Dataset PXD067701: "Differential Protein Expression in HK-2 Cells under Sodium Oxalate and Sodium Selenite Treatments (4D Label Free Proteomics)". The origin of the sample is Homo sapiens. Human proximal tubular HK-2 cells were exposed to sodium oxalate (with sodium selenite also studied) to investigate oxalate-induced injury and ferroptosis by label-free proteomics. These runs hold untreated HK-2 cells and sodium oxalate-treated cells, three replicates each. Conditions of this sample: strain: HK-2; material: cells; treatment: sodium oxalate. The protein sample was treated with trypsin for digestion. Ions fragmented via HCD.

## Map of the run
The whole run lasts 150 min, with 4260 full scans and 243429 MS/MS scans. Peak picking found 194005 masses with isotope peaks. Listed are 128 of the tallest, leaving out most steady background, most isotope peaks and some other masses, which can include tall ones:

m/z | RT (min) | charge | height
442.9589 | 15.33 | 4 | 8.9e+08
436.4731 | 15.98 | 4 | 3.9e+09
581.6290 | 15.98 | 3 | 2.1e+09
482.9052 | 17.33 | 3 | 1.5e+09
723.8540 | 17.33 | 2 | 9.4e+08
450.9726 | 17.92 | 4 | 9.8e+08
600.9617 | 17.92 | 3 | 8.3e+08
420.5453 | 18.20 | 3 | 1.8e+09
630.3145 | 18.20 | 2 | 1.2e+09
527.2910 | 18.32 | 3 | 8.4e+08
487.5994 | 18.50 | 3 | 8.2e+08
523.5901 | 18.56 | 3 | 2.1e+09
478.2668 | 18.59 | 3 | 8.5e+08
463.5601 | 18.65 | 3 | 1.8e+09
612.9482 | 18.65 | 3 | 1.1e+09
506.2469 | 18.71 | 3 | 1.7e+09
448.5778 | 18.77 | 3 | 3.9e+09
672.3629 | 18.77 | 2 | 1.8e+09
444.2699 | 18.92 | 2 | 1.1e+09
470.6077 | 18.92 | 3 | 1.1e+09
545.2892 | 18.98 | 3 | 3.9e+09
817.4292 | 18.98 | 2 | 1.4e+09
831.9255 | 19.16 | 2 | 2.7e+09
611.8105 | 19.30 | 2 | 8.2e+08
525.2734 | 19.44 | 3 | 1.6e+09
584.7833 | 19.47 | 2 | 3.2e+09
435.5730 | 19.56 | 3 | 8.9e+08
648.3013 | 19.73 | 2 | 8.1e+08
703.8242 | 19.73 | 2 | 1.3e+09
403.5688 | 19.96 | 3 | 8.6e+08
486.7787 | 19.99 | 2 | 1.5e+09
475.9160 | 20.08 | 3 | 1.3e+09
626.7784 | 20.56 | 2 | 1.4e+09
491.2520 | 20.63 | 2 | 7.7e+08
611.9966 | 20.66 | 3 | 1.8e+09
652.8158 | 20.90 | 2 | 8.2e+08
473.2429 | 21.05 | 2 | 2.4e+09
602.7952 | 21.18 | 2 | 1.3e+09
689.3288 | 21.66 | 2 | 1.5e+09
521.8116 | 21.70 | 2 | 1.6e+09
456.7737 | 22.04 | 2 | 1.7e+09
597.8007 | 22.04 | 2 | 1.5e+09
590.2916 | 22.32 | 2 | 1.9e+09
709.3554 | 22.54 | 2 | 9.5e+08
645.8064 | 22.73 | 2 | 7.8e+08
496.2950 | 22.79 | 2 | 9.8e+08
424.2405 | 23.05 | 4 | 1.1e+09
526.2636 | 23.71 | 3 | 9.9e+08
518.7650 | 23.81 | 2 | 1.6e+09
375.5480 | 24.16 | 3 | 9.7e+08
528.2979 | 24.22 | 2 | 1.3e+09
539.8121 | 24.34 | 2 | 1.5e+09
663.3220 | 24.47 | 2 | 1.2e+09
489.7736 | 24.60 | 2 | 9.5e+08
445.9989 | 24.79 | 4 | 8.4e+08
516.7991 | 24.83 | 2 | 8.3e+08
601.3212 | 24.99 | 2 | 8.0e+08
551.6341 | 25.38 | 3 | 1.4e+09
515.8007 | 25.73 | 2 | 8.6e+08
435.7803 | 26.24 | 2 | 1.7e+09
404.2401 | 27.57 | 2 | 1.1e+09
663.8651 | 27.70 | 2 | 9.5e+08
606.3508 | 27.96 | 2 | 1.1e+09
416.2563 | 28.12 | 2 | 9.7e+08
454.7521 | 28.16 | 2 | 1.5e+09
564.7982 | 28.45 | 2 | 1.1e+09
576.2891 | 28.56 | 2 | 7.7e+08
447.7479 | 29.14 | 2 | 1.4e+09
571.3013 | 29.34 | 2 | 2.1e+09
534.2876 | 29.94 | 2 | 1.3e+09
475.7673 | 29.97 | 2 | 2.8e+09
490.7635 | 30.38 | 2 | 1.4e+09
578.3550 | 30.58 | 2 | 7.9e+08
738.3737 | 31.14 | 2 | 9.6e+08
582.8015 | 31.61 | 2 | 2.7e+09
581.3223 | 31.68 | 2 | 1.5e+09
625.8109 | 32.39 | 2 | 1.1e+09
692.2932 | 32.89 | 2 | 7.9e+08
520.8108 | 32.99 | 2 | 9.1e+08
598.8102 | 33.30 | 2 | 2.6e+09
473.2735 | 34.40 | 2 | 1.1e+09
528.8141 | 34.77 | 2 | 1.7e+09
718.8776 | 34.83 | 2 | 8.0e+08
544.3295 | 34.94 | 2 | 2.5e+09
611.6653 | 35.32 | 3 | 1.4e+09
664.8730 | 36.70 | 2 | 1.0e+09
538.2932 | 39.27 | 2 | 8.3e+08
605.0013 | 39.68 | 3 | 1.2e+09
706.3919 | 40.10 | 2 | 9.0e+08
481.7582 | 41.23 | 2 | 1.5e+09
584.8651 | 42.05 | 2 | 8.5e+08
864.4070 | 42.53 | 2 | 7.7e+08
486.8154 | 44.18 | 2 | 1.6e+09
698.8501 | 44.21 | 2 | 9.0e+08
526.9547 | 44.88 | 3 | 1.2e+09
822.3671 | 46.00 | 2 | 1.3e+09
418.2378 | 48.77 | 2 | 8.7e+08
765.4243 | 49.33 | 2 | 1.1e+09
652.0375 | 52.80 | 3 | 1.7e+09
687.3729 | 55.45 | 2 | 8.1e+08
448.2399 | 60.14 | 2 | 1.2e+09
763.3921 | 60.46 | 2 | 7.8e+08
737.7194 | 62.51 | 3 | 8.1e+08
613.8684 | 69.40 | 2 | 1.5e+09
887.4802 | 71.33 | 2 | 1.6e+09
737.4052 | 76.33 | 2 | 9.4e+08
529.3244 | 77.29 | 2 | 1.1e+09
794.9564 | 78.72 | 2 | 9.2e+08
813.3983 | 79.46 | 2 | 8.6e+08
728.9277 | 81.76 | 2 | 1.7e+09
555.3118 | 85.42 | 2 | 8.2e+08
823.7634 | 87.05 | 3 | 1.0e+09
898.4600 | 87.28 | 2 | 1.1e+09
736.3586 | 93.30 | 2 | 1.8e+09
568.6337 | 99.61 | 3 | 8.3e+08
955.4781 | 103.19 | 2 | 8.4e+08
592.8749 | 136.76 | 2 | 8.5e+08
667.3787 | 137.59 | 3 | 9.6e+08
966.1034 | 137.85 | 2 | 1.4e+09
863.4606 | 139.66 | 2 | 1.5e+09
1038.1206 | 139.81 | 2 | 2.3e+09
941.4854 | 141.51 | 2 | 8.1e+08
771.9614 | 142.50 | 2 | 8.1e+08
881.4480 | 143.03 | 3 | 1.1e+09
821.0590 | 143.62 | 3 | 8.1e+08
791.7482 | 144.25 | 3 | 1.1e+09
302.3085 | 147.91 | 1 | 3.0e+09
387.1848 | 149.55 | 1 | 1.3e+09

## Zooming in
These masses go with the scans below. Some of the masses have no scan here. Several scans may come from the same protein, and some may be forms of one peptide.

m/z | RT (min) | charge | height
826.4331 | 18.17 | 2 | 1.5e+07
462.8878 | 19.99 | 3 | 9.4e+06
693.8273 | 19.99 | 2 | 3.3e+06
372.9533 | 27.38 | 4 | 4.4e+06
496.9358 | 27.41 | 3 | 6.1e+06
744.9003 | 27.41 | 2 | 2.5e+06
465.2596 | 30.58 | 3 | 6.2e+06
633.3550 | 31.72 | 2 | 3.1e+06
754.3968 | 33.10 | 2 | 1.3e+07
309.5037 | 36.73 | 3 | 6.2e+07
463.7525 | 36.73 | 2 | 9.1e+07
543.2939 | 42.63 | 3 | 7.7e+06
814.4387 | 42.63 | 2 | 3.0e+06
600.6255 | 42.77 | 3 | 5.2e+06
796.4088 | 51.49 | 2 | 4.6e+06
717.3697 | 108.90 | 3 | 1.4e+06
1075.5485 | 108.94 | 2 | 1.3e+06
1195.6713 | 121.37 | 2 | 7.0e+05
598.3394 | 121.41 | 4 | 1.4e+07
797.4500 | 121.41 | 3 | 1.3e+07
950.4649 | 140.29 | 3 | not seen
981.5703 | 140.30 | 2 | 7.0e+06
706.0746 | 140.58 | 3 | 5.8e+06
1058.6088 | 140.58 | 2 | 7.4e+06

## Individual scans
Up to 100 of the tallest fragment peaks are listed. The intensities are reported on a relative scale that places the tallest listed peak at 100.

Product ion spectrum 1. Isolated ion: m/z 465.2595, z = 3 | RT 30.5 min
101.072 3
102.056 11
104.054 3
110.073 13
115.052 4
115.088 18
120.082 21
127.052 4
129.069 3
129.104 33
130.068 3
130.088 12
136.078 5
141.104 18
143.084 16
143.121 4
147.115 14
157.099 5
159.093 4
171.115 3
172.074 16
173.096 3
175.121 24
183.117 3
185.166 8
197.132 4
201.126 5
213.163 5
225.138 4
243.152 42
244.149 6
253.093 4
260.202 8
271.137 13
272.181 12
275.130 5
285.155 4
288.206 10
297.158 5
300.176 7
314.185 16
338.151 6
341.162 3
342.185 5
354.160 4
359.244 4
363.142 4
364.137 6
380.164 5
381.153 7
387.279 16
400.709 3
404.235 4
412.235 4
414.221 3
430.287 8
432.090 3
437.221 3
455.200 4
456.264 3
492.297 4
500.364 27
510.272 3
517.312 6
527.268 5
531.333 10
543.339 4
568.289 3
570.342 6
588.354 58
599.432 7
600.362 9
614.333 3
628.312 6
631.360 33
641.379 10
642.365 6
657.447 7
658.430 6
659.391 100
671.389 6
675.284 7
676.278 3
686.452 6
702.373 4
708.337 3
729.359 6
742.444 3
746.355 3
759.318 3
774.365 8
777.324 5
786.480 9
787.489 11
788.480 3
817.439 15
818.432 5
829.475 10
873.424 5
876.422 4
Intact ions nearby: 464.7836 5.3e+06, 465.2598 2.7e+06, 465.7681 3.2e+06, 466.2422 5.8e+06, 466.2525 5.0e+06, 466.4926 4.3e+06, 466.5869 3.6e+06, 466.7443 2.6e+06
Leading candidate: QHDPETSVLVLR [very likely, 90%]
Assigned peaks:
101.072	a1
102.056	immonium E
110.073	immonium H
175.121	y1
288.206	y2
363.142	b3-18
381.153	b3
387.279	y3
500.364	y4
599.432	y5
686.452	y6
777.324	b7-18
787.489	y7

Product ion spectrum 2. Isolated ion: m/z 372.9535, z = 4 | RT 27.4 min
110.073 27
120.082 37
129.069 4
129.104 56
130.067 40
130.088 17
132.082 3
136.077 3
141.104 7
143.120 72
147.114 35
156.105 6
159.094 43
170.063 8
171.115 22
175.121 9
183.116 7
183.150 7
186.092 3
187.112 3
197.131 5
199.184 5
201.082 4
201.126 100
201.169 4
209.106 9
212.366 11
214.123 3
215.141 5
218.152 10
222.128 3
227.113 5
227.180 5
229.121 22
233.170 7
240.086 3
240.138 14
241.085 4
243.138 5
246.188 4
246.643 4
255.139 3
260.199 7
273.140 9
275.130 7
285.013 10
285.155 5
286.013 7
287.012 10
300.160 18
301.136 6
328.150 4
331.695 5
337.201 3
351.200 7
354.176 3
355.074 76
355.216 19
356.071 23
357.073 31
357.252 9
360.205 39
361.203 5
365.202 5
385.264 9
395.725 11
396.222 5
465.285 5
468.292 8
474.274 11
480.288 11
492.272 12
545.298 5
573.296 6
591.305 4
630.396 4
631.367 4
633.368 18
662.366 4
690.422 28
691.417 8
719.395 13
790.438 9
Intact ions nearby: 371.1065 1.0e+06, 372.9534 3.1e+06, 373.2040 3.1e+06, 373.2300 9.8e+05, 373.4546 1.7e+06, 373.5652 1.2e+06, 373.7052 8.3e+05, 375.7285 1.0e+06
Leading candidate: DIAVNWAGGLHHAK [near certain, 99%]
Assigned peaks:
110.073	immonium H
129.104	y1-18
130.088	y1-17
147.114	y1
159.094	immonium W
201.126	a2
218.152	y2
229.121	b2
246.643	y4^2
300.160	b3
331.695	y6^2
337.201	y3-18
355.216	y3
360.205	y7^2
395.725	y8^2
492.272	y4
719.395	y7
790.438	y8

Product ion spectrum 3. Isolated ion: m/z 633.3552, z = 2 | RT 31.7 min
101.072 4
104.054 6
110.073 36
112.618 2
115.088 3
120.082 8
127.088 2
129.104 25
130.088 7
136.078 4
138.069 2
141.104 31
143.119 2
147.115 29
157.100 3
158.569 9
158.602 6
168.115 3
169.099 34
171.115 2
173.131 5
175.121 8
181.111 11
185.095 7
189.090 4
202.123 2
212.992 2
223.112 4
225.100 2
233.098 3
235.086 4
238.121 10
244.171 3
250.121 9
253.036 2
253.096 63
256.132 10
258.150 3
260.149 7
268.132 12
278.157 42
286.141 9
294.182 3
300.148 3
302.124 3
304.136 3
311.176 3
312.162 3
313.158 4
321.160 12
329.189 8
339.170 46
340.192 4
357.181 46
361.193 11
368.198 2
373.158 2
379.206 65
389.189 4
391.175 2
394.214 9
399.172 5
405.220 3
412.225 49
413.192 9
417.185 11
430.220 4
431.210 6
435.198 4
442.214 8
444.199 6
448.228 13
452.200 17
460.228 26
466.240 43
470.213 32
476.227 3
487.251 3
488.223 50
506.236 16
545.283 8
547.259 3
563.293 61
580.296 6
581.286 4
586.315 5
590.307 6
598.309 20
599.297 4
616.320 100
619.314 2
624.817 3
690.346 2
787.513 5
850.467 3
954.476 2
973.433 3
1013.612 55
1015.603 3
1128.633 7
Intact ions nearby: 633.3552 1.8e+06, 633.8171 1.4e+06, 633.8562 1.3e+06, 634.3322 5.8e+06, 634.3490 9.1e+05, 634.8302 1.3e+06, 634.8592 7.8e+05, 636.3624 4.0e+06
Leading candidate: HDPETSVLVLR [long shot, 30%]
Assigned peaks:
110.073	immonium H
175.121	y1
225.100	a2
235.086	b2-18
253.096	b2
431.210	b8-18^2
787.513	y7
1013.612	y9
1128.633	y10

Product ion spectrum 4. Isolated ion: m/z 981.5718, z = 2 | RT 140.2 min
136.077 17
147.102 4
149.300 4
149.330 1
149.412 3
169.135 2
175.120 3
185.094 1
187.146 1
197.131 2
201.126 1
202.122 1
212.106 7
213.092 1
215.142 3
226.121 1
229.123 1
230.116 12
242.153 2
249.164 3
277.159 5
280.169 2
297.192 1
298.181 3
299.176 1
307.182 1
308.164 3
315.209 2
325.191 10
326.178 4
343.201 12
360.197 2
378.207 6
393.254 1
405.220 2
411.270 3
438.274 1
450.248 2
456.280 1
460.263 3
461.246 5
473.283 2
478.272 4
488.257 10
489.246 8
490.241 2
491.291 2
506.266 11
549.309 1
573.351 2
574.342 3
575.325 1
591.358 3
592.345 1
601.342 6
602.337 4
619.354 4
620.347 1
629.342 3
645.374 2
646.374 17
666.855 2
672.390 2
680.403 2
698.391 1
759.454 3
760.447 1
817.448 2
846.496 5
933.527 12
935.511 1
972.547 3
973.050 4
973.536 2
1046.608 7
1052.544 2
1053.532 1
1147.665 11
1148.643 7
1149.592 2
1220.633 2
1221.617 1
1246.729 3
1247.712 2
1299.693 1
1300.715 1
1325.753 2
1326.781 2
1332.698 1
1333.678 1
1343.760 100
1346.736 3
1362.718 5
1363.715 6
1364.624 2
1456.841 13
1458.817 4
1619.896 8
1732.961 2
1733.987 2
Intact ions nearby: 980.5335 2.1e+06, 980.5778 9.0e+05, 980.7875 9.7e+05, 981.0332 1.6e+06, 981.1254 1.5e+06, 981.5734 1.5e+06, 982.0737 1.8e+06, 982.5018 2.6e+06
Leading candidate: QTLYLPVTLSSIPVFQR [near certain, 99%]
Assigned peaks:
136.077	immonium Y
169.135	internal-PV-28
175.120	y1
187.146	internal-TL-28
197.131	internal-PV
201.126	internal-VT
202.122	a2
212.106	b2-18
213.092	b2-17
215.142	internal-TL
230.116	b2
249.164	internal-LY-28
277.159	internal-LY
280.169	internal-PVT-18
298.181	internal-PVT
315.209	a3
325.191	b3-18
326.178	b3-17
343.201	b3
360.197	internal-TLY-18
378.207	internal-TLY
450.248	y3
473.283	internal-YLPV
478.272	a4
488.257	b4-18
489.246	b4-17
491.291	internal-TLYL
506.266	b4
549.309	y4
574.342	y10^2
591.358	a5
601.342	b5-18
619.354	b5
629.342	y5-17
646.374	y5
672.390	y12^2
698.391	b6-18
759.454	y6
846.496	y7
933.527	y8
972.547	parent-18^2
973.050	parent-17^2
1046.608	y9
1147.665	y10
1246.729	y11
1325.753	y12-18
1343.760	y12
1456.841	y13
1619.896	y14

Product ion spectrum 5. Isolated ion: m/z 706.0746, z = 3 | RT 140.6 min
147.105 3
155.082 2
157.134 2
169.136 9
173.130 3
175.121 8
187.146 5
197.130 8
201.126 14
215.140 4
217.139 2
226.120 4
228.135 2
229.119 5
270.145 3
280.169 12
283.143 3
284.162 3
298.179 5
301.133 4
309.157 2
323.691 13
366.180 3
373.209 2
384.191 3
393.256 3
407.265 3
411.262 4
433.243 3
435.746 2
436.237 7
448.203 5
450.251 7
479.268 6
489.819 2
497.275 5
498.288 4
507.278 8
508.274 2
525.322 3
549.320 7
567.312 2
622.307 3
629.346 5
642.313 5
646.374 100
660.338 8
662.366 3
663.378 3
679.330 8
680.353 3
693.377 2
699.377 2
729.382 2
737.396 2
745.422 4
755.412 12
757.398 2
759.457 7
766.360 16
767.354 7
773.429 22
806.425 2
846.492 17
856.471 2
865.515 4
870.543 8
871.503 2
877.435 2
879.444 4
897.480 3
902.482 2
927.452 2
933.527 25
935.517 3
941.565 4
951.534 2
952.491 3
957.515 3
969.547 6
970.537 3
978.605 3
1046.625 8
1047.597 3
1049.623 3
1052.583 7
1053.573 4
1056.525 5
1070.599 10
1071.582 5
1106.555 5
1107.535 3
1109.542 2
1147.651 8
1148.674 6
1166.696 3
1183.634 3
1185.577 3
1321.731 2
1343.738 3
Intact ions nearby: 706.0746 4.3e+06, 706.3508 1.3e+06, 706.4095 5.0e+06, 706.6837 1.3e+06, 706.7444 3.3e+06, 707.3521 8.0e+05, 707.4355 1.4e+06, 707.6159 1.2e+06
Compared with scan 4, the neutral mass is about 154.07 Da heavier. Shared peaks include scan 4's y3, y4, y5, y6, y7, y8, y9 and y10. Moved by the same mass: scan 4's b2 to 384.191 (b4 here), b3 to 497.275 (b5 here), b4 to 660.338 (b6 here), b5 to 773.429 (b7 here).
Leading candidate: GPQTLYLPVTLSSIPVFQR [near certain, 99%]
Assigned peaks:
155.082	b2
169.136	internal-PV-28
173.130	internal-VT-28
175.121	y1
187.146	internal-TL-28
197.130	internal-PV
201.126	internal-VT
215.140	internal-TL
226.120	internal-PQ
280.169	internal-PVT-18
283.143	b3
298.179	internal-PVT
323.691	y5^2
366.180	b4-18
384.191	b4
411.262	internal-LPVT
450.251	y3
479.268	b5-18
497.275	b5
549.320	y4
629.346	y5-17
646.374	y5
660.338	b6
755.412	b7-18
759.457	y6
773.429	b7
846.492	y7
933.527	y8
951.534	b9-18
969.547	b9
1046.625	y9
1052.583	b10-18
1053.573	b10-17
1070.599	b10
1147.651	y10

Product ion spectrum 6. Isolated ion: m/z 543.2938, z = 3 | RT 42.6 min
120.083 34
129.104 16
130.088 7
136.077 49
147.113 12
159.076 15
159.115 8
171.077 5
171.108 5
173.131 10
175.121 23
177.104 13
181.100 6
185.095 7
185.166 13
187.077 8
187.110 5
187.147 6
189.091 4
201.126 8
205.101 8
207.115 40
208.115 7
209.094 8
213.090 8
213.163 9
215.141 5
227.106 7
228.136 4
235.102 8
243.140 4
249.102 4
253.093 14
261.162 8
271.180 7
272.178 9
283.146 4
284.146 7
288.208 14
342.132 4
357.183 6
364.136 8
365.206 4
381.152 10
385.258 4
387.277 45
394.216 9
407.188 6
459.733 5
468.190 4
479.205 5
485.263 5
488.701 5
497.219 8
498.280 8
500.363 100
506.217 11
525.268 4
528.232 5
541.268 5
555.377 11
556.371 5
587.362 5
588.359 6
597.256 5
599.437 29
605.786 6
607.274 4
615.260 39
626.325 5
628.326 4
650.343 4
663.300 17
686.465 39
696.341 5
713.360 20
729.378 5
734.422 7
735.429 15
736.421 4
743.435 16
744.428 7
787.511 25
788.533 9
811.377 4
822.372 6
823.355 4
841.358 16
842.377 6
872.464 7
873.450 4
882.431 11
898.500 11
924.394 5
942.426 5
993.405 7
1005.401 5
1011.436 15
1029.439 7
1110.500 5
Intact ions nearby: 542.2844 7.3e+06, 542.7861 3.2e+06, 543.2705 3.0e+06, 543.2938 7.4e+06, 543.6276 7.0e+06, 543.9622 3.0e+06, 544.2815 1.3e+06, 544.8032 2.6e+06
Against scan 1, this peptide measures about 234.10 Da heavier. Shared peaks include that scan's y1, y2, y3, y4, y5 and y6. Moved by the same mass: that scan's b3 to 615.260 (b5 here).
Leading candidate: SFQHDPETSVLVLR [near certain, 99%]
Assigned peaks:
120.083	immonium F
175.121	y1
207.115	a2
271.180	y2-17
288.208	y2
342.132	internal-DPE
385.258	y7-18^2
387.277	y3
500.363	y4
506.217	b9-18^2
599.437	y5
615.260	b5
686.465	y6
787.511	y7
823.355	b7-18
841.358	b7
924.394	b8-18
1011.436	b9-18
1029.439	b9
1110.500	b10-18

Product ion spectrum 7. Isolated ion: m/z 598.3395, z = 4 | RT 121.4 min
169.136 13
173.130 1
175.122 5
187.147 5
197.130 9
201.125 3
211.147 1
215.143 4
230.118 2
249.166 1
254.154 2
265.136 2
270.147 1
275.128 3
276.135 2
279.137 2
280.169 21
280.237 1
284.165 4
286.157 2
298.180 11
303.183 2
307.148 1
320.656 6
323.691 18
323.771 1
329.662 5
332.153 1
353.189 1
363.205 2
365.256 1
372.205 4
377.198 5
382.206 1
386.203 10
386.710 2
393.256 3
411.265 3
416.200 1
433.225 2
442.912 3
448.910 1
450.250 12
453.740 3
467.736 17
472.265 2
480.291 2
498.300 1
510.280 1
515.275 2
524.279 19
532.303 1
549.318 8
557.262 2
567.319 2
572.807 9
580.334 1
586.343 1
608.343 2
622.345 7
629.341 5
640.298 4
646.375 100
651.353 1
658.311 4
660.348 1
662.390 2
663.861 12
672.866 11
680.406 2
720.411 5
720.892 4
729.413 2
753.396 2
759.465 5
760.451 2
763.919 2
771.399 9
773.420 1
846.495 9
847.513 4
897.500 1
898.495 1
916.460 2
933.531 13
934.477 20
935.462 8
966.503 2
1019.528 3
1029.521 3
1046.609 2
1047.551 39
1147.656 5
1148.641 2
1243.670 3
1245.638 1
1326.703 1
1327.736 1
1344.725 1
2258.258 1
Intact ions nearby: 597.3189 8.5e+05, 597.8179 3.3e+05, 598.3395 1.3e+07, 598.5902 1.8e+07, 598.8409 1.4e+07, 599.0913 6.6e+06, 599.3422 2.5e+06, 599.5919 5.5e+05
Compared with scan 5, this peptide measures about 274.13 Da heavier. Recurring here: that scan's y4, y5, y5^2, y6, y7, y8, y9 and y10. Moved by the same mass: that scan's b3 to 557.262 (b5 here), b4 to 658.311 (b6 here), b5 to 771.399 (b7 here), b6 to 934.477 (b8 here), b7 to 1047.551 (b9 here).
Leading candidate: HHGPQTLYLPVTLSSIPVFQR [near certain, 99%]
Assigned peaks:
169.136	internal-PV-28
173.130	internal-VT-28
175.122	y1
187.147	internal-TL-28
197.130	internal-PV
201.125	internal-VT
211.147	internal-LP
215.143	internal-TL
230.118	internal-QT
275.128	b2
279.137	b5^2
280.169	internal-PVT-18
286.157	y2-17
298.180	internal-PVT
303.183	y2
320.656	b6-18^2
323.691	y5^2
329.662	b6^2
332.153	b3
377.198	b7-18^2
382.206	b10^3
386.203	b7^2
411.265	internal-LPVT
433.225	y3-17
448.910	b12^3
450.250	y3
467.736	b8^2
472.265	internal-PVFQ
498.300	internal-PVTLS
515.275	b9-18^2
524.279	b9^2
532.303	y4-17
549.318	y4
557.262	b5
572.807	b10^2
622.345	b11^2
629.341	y5-17
640.298	b6-18
646.375	y5
658.311	b6
663.861	b12-18^2
672.866	b12^2
720.411	y13-17^2
720.892	b13-17^2
729.413	b13^2
753.396	b7-18
759.465	y6
763.919	b14-18^2
771.399	b7
846.495	y7
916.460	b8-18
933.531	y8
934.477	b8
1029.521	b9-18
1046.609	y9
1047.551	b9
1147.656	y10
1243.670	b11
1326.703	b12-18
1344.725	b12

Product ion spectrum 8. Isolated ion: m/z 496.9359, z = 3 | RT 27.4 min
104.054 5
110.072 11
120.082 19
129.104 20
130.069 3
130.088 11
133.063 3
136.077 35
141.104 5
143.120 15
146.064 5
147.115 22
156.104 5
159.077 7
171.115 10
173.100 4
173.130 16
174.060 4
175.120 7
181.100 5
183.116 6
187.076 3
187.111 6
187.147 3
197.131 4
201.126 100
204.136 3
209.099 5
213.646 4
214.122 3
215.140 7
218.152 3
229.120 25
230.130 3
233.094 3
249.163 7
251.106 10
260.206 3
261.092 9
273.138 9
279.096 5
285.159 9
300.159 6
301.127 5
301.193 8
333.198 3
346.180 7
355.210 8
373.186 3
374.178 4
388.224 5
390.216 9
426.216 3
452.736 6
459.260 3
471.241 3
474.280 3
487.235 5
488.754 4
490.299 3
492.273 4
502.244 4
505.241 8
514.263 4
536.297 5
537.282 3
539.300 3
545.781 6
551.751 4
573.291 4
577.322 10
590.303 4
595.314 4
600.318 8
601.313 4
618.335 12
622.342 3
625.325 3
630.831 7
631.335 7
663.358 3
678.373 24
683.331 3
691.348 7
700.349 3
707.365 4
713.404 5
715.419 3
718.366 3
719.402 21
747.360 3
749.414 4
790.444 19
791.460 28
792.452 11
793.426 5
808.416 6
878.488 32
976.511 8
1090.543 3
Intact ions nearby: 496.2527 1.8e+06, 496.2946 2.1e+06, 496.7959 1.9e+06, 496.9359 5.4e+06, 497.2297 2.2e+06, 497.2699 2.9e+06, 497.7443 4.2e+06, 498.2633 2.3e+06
The same neutral mass as scan 2, in a different charge state and at about the same time. The peaks in common include that scan's b2, b3, y1, y2, y3, y4, y7 and y8.
Leading candidate: DIAVNWAGGLHHAK [near certain, 99%]
Assigned peaks:
110.072	immonium H
129.104	y1-18
130.088	y1-17
147.115	y1
201.126	a2
218.152	y2
229.120	b2
285.159	internal-AVN
300.159	b3
355.210	y3
471.241	internal-AVNW
488.754	y9^2
492.273	y4
545.781	y10^2
595.314	y11^2
630.831	y12^2
631.335	y12^2 M+1
719.402	y7
790.444	y8
976.511	y9
1090.543	y10

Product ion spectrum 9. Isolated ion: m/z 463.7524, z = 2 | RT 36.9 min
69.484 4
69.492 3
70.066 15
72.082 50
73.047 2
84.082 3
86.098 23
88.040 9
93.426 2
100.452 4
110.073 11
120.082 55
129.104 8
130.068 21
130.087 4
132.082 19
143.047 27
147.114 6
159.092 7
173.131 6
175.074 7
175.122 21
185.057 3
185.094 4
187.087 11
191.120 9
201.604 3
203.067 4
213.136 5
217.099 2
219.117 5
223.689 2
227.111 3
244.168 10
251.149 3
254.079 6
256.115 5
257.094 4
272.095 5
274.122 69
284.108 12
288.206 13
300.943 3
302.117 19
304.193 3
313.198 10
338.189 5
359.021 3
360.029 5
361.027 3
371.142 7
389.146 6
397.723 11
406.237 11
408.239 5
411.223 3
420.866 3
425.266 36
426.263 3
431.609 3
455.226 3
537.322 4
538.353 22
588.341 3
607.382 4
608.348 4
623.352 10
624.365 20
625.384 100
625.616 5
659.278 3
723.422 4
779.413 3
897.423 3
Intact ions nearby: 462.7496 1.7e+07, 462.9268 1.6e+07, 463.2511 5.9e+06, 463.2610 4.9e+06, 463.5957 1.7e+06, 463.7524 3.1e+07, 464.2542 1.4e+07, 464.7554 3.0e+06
Leading candidate: DWSIHLR [near certain, 99%]
Assigned peaks:
86.098	immonium L/I
88.040	a1
110.073	immonium H
159.092	immonium W
175.122	y1
274.122	a2
284.108	b2-18
288.206	y2
302.117	b2
304.193	y5-18^2
313.198	y5^2
338.189	internal-SIH
371.142	b3-18
389.146	b3
397.723	y6-17^2
406.237	y6^2
408.239	y3-17
425.266	y3
538.353	y4
607.382	y5-18
625.384	y5

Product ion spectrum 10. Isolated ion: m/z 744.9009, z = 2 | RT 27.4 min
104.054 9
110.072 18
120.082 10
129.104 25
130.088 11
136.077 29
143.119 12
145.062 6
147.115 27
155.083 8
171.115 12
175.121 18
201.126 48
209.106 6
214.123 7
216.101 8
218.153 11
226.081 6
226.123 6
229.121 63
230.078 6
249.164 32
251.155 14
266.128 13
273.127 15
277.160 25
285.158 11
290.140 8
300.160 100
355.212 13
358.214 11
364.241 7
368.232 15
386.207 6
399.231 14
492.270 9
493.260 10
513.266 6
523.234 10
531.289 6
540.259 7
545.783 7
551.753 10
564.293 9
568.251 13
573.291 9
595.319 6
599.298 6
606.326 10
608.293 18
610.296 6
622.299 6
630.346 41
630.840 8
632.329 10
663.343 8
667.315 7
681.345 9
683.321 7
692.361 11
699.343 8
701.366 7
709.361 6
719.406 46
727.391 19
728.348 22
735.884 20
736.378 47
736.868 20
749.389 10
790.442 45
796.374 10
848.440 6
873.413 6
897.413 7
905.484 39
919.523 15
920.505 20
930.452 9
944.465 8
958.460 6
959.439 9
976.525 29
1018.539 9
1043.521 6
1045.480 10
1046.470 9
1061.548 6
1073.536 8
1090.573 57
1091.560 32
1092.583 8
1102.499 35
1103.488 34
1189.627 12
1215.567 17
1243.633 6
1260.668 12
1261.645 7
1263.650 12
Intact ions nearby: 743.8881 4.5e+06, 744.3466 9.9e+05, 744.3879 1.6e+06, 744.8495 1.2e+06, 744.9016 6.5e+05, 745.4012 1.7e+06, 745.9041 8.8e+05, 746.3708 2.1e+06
Same neutral mass as scan 8, in a different charge state and at about the same time. The peaks in common include that scan's y3, y4, y7, y8, y9, y10^2, y11^2 and y12^2.
Leading candidate: DIAVNWAGGLHHAK [near certain, 99%]
Assigned peaks:
110.072	immonium H
129.104	y1-18
130.088	y1-17
143.119	internal-AV-28
147.115	y1
171.115	internal-AV
201.126	a2
209.106	internal-HA
214.123	internal-VN
218.153	y2
229.121	b2
251.155	internal-LH
285.158	internal-AVN
300.160	b3
355.212	y3
399.231	b4
492.270	y4
513.266	b5
545.783	y10^2
595.319	y11^2
630.840	y12^2
663.343	b13-17^2
681.345	b6-18
699.343	b6
719.406	y7
735.884	parent-18^2
736.378	parent-17^2
790.442	y8
976.525	y9
1073.536	y10-17
1090.573	y10
1189.627	y11
1243.633	y12-17
1260.668	y12

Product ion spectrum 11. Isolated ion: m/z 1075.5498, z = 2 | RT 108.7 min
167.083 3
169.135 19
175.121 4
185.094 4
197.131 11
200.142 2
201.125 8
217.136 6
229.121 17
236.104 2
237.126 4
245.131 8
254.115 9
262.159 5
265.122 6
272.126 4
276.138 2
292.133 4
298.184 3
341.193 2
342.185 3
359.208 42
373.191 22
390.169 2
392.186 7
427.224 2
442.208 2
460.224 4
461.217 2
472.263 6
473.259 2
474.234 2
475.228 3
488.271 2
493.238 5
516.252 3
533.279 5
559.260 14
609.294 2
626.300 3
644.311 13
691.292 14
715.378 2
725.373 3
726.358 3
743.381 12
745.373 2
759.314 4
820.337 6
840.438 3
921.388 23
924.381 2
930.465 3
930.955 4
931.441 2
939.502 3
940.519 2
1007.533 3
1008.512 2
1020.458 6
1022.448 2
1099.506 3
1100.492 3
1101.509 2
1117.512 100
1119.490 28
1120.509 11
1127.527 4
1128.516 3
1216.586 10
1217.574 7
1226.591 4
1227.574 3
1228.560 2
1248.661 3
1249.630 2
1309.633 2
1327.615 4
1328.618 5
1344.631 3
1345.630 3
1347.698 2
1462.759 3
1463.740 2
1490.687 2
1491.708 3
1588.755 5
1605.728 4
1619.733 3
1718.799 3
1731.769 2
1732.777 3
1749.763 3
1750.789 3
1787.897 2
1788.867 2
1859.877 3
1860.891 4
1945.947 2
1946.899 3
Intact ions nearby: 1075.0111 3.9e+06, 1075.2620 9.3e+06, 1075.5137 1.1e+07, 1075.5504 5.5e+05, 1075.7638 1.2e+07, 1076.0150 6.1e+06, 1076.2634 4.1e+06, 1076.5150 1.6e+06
Leading candidate: YQAPDIDVQLSSELTDSLR [very likely, 90%]
Assigned peaks:
175.121	y1
292.133	b2
442.208	b4-18
460.224	b4
472.263	y4-18
1248.661	y11
1462.759	y13
Probable second peptide in the scan: VEYTPYEEGLHSVDVTYDGSPVPSSPFQVPVTEGC(cam)DPSR (4+, m/z 1075.01): b2 229.121, y3 359.208, b3 392.186, y4 474.234, b4 493.238, y6 691.292, y7 820.337, y8 921.388, y9 1020.458, y10 1117.512, y12 1344.631, y13 1491.708, y14 1588.755, b14 1619.733, y17 1859.877

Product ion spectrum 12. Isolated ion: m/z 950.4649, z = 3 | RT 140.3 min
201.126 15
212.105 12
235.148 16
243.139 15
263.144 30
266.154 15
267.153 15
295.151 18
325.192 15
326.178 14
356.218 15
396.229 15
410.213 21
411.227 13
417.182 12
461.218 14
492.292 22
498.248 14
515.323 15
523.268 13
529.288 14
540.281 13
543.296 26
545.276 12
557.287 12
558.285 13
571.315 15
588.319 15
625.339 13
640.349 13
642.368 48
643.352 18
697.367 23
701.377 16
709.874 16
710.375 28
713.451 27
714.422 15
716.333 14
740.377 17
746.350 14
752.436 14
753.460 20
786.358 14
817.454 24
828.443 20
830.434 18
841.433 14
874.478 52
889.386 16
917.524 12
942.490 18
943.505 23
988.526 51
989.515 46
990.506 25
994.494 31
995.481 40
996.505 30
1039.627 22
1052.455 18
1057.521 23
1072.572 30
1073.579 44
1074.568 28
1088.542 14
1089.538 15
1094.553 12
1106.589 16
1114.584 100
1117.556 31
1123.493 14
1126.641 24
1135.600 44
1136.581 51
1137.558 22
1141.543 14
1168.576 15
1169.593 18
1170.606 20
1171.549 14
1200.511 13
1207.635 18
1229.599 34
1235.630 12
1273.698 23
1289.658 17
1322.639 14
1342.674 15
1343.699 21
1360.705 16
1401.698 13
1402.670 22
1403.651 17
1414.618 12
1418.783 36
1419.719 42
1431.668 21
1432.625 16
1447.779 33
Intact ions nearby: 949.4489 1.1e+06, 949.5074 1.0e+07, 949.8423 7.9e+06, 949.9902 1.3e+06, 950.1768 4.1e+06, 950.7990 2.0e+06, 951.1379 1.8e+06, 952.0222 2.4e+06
Leading candidate: APNLFVWNDMNEPSVFNGPEVTMLK [very likely, 90%]
Assigned peaks:
396.229	b4
492.292	y4
543.296	b5
625.339	b6-17
642.368	b6
701.377	y13-17^2
709.874	y13^2
710.375	y13^2 M+1
817.454	y7
828.443	b7
874.478	y8
942.490	b8
988.526	y9
1057.521	b9
1135.600	y10
1171.549	b10-17
1401.698	y13-17
1403.651	a12
1414.618	b12-17
1431.668	b12

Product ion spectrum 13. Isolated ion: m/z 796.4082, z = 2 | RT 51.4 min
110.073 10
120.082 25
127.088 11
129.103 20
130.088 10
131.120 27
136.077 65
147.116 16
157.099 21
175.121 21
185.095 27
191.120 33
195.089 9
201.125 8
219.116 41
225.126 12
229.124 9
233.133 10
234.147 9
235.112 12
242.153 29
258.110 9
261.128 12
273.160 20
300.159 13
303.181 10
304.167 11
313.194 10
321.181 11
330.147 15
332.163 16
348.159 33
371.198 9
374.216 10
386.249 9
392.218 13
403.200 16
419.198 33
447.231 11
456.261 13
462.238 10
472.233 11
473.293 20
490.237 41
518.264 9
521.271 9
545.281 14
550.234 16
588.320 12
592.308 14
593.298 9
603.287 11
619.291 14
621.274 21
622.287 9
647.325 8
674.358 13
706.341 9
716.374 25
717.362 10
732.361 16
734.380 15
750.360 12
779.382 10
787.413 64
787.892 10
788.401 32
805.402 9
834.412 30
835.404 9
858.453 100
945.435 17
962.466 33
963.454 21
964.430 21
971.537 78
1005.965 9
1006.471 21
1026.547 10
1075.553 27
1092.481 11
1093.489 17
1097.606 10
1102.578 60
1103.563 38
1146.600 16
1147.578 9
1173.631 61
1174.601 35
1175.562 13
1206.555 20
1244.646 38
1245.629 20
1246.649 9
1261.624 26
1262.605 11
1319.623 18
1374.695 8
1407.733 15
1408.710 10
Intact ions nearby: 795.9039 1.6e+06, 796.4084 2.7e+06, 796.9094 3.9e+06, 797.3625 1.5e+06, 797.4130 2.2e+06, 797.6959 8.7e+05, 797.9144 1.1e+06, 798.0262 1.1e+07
Leading candidate: SPYAAMLAAQDVAQR [near certain, 99%]
Assigned peaks:
136.077	immonium Y
157.099	a2
175.121	y1
185.095	b2
303.181	y2
330.147	b3-18
332.163	internal-PYA
348.159	b3
374.216	y3
403.200	internal-PYAA
419.198	b4
456.261	y4-17
462.238	a5
473.293	y4
490.237	b5
588.320	y5
621.274	b6
647.325	internal-PYAAML
716.374	y6
787.413	y7
787.892	parent-17^2
805.402	b8
858.453	y8
971.537	y9
1102.578	y10
1173.631	y11
1244.646	y12
1407.733	y13

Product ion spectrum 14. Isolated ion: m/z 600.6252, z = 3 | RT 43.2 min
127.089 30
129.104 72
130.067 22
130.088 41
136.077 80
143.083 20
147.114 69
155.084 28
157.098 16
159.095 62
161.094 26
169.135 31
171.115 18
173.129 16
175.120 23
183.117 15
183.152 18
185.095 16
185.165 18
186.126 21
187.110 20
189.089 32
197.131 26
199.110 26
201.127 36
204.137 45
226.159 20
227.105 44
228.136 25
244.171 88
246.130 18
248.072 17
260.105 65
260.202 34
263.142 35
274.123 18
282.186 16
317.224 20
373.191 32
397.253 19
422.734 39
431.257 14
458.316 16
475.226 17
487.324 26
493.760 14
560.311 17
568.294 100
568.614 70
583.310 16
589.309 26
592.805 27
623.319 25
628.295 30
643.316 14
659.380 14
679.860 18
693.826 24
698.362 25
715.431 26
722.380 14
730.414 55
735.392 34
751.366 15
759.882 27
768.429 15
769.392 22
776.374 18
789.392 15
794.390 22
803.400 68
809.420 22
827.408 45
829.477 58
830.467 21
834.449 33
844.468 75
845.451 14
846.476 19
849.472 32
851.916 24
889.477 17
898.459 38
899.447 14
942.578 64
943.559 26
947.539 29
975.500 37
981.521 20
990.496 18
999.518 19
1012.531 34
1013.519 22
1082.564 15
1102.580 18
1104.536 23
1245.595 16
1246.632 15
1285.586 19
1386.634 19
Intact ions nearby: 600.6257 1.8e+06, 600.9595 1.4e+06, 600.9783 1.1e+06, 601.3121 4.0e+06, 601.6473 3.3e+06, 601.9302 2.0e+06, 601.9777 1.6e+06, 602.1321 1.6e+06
Leading candidate: GAVWTGDNTAEWDHLK [very likely, 90%]
Assigned peaks:
129.104	y1-18
130.088	y1-17
147.114	y1
159.095	immonium W
228.136	b3
260.202	y2
397.253	y3
693.826	y12^2
698.362	y5
827.408	y6
898.459	y7
1285.586	y11
1386.634	y12

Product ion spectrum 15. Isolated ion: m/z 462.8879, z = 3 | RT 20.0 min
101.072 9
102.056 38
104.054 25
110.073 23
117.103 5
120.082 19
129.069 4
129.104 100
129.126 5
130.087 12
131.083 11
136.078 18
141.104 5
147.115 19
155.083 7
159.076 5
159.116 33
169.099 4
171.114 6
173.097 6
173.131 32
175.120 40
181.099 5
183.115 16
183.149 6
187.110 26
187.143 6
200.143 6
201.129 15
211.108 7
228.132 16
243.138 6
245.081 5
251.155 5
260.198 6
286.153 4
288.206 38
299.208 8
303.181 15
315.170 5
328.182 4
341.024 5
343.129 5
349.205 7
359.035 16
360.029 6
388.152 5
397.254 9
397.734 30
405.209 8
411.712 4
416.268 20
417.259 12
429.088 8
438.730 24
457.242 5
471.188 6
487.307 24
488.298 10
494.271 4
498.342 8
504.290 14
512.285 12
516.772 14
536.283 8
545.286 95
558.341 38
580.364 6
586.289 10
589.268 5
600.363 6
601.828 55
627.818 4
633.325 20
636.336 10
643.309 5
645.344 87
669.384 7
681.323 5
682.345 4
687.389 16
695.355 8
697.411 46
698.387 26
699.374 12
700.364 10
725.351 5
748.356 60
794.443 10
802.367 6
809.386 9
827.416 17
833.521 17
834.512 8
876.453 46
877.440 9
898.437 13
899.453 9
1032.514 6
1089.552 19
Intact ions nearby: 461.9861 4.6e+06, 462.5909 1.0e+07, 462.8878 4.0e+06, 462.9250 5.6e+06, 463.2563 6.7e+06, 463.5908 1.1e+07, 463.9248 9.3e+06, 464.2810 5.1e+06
Compared with scan 14, this peptide measures about 413.21 Da lighter. The peaks in common include that scan's y1, y2, y3 and y6.
Leading candidate: TGDNTAEWDHLK [very likely, 90%]
Assigned peaks:
102.056	immonium E
110.073	immonium H
129.104	y1-18
130.087	y1-17
131.083	a2
147.115	y1
159.076	b2
260.198	y2
388.152	b4
397.254	y3
471.188	b5-18
494.271	y4-18
512.285	y4
681.323	y5-17
809.386	y6-18
827.416	y6
898.437	y7

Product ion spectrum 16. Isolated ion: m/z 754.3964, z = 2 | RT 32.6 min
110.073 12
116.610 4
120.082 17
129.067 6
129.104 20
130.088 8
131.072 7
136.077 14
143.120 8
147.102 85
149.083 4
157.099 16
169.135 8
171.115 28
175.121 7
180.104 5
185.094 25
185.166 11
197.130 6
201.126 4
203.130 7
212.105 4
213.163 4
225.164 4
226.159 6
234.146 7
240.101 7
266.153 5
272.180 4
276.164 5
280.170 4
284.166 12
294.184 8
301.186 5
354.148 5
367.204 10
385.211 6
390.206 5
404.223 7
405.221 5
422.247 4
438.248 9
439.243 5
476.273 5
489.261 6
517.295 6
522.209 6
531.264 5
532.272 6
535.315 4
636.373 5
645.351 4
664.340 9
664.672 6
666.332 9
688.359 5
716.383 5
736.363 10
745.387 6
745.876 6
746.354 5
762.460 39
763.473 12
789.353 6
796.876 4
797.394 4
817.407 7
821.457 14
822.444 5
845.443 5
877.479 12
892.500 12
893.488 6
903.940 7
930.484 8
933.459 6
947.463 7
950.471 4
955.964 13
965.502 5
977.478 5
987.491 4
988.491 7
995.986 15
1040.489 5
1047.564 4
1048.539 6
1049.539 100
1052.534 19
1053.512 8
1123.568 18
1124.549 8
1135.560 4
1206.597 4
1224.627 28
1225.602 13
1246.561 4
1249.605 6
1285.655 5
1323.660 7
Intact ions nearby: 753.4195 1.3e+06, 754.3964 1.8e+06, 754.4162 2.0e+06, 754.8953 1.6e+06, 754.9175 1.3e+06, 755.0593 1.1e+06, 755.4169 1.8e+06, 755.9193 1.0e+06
Leading candidate: SPVTAC(cam)AGQTLQFK [near certain, 99%]
Assigned peaks:
120.082	immonium F
129.104	y1-18
130.088	y1-17
157.099	a2
185.094	b2
266.153	b3-18
284.166	b3
294.184	y2
367.204	b4-18
385.211	b4
405.221	y3-17
422.247	y3
535.315	y4
636.373	y5
745.387	parent-18^2
745.876	parent-17^2
821.457	y7
892.500	y8
1052.534	y9
1123.568	y10
1206.597	y11-18
1224.627	y11
1323.660	y12

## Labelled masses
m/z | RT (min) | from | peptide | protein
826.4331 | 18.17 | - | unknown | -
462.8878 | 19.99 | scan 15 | TGDNTAEWDHLK | GANAB
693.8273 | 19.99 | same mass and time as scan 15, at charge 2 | TGDNTAEWDHLK | GANAB
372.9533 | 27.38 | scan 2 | DIAVNWAGGLHHAK | HDAC1
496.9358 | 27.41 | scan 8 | DIAVNWAGGLHHAK | HDAC1
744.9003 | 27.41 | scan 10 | DIAVNWAGGLHHAK | HDAC1
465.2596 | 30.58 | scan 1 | QHDPETSVLVLR | GANAB
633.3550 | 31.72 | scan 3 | HDPETSVLVLR (only a guess) | GANAB, if the peptide is right
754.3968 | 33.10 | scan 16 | SPVTAC(cam)AGQTLQFK | NHLRC2
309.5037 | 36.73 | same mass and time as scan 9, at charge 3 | DWSIHLR | GANAB
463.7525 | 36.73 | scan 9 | DWSIHLR | GANAB
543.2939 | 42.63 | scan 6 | SFQHDPETSVLVLR | GANAB
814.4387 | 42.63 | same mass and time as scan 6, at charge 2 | SFQHDPETSVLVLR | GANAB
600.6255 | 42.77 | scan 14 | GAVWTGDNTAEWDHLK | GANAB
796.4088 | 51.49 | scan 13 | SPYAAMLAAQDVAQR | RPS14
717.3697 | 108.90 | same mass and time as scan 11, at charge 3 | YQAPDIDVQLSSELTDSLR | NOP53
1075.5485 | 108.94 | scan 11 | YQAPDIDVQLSSELTDSLR | NOP53
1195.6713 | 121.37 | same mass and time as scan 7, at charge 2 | HHGPQTLYLPVTLSSIPVFQR | GANAB
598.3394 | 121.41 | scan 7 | HHGPQTLYLPVTLSSIPVFQR | GANAB
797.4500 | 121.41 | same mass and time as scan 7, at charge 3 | HHGPQTLYLPVTLSSIPVFQR | GANAB
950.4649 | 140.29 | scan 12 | APNLFVWNDMNEPSVFNGPEVTMLK | GANAB
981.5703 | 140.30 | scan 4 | QTLYLPVTLSSIPVFQR | GANAB
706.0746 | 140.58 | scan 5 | GPQTLYLPVTLSSIPVFQR | GANAB
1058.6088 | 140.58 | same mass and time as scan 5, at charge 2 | GPQTLYLPVTLSSIPVFQR | GANAB

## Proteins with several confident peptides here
- Scans 1, 4, 5, 6, 7, 9, 12, 14 and 15: 9 peptides of Neutral alpha-glucosidase AB (GANAB, Q14697). These scans cover residues 534-558, 612-627, 785-805, 916-929 and 938-944 of its 944 residues. Scan 3 may belong here too.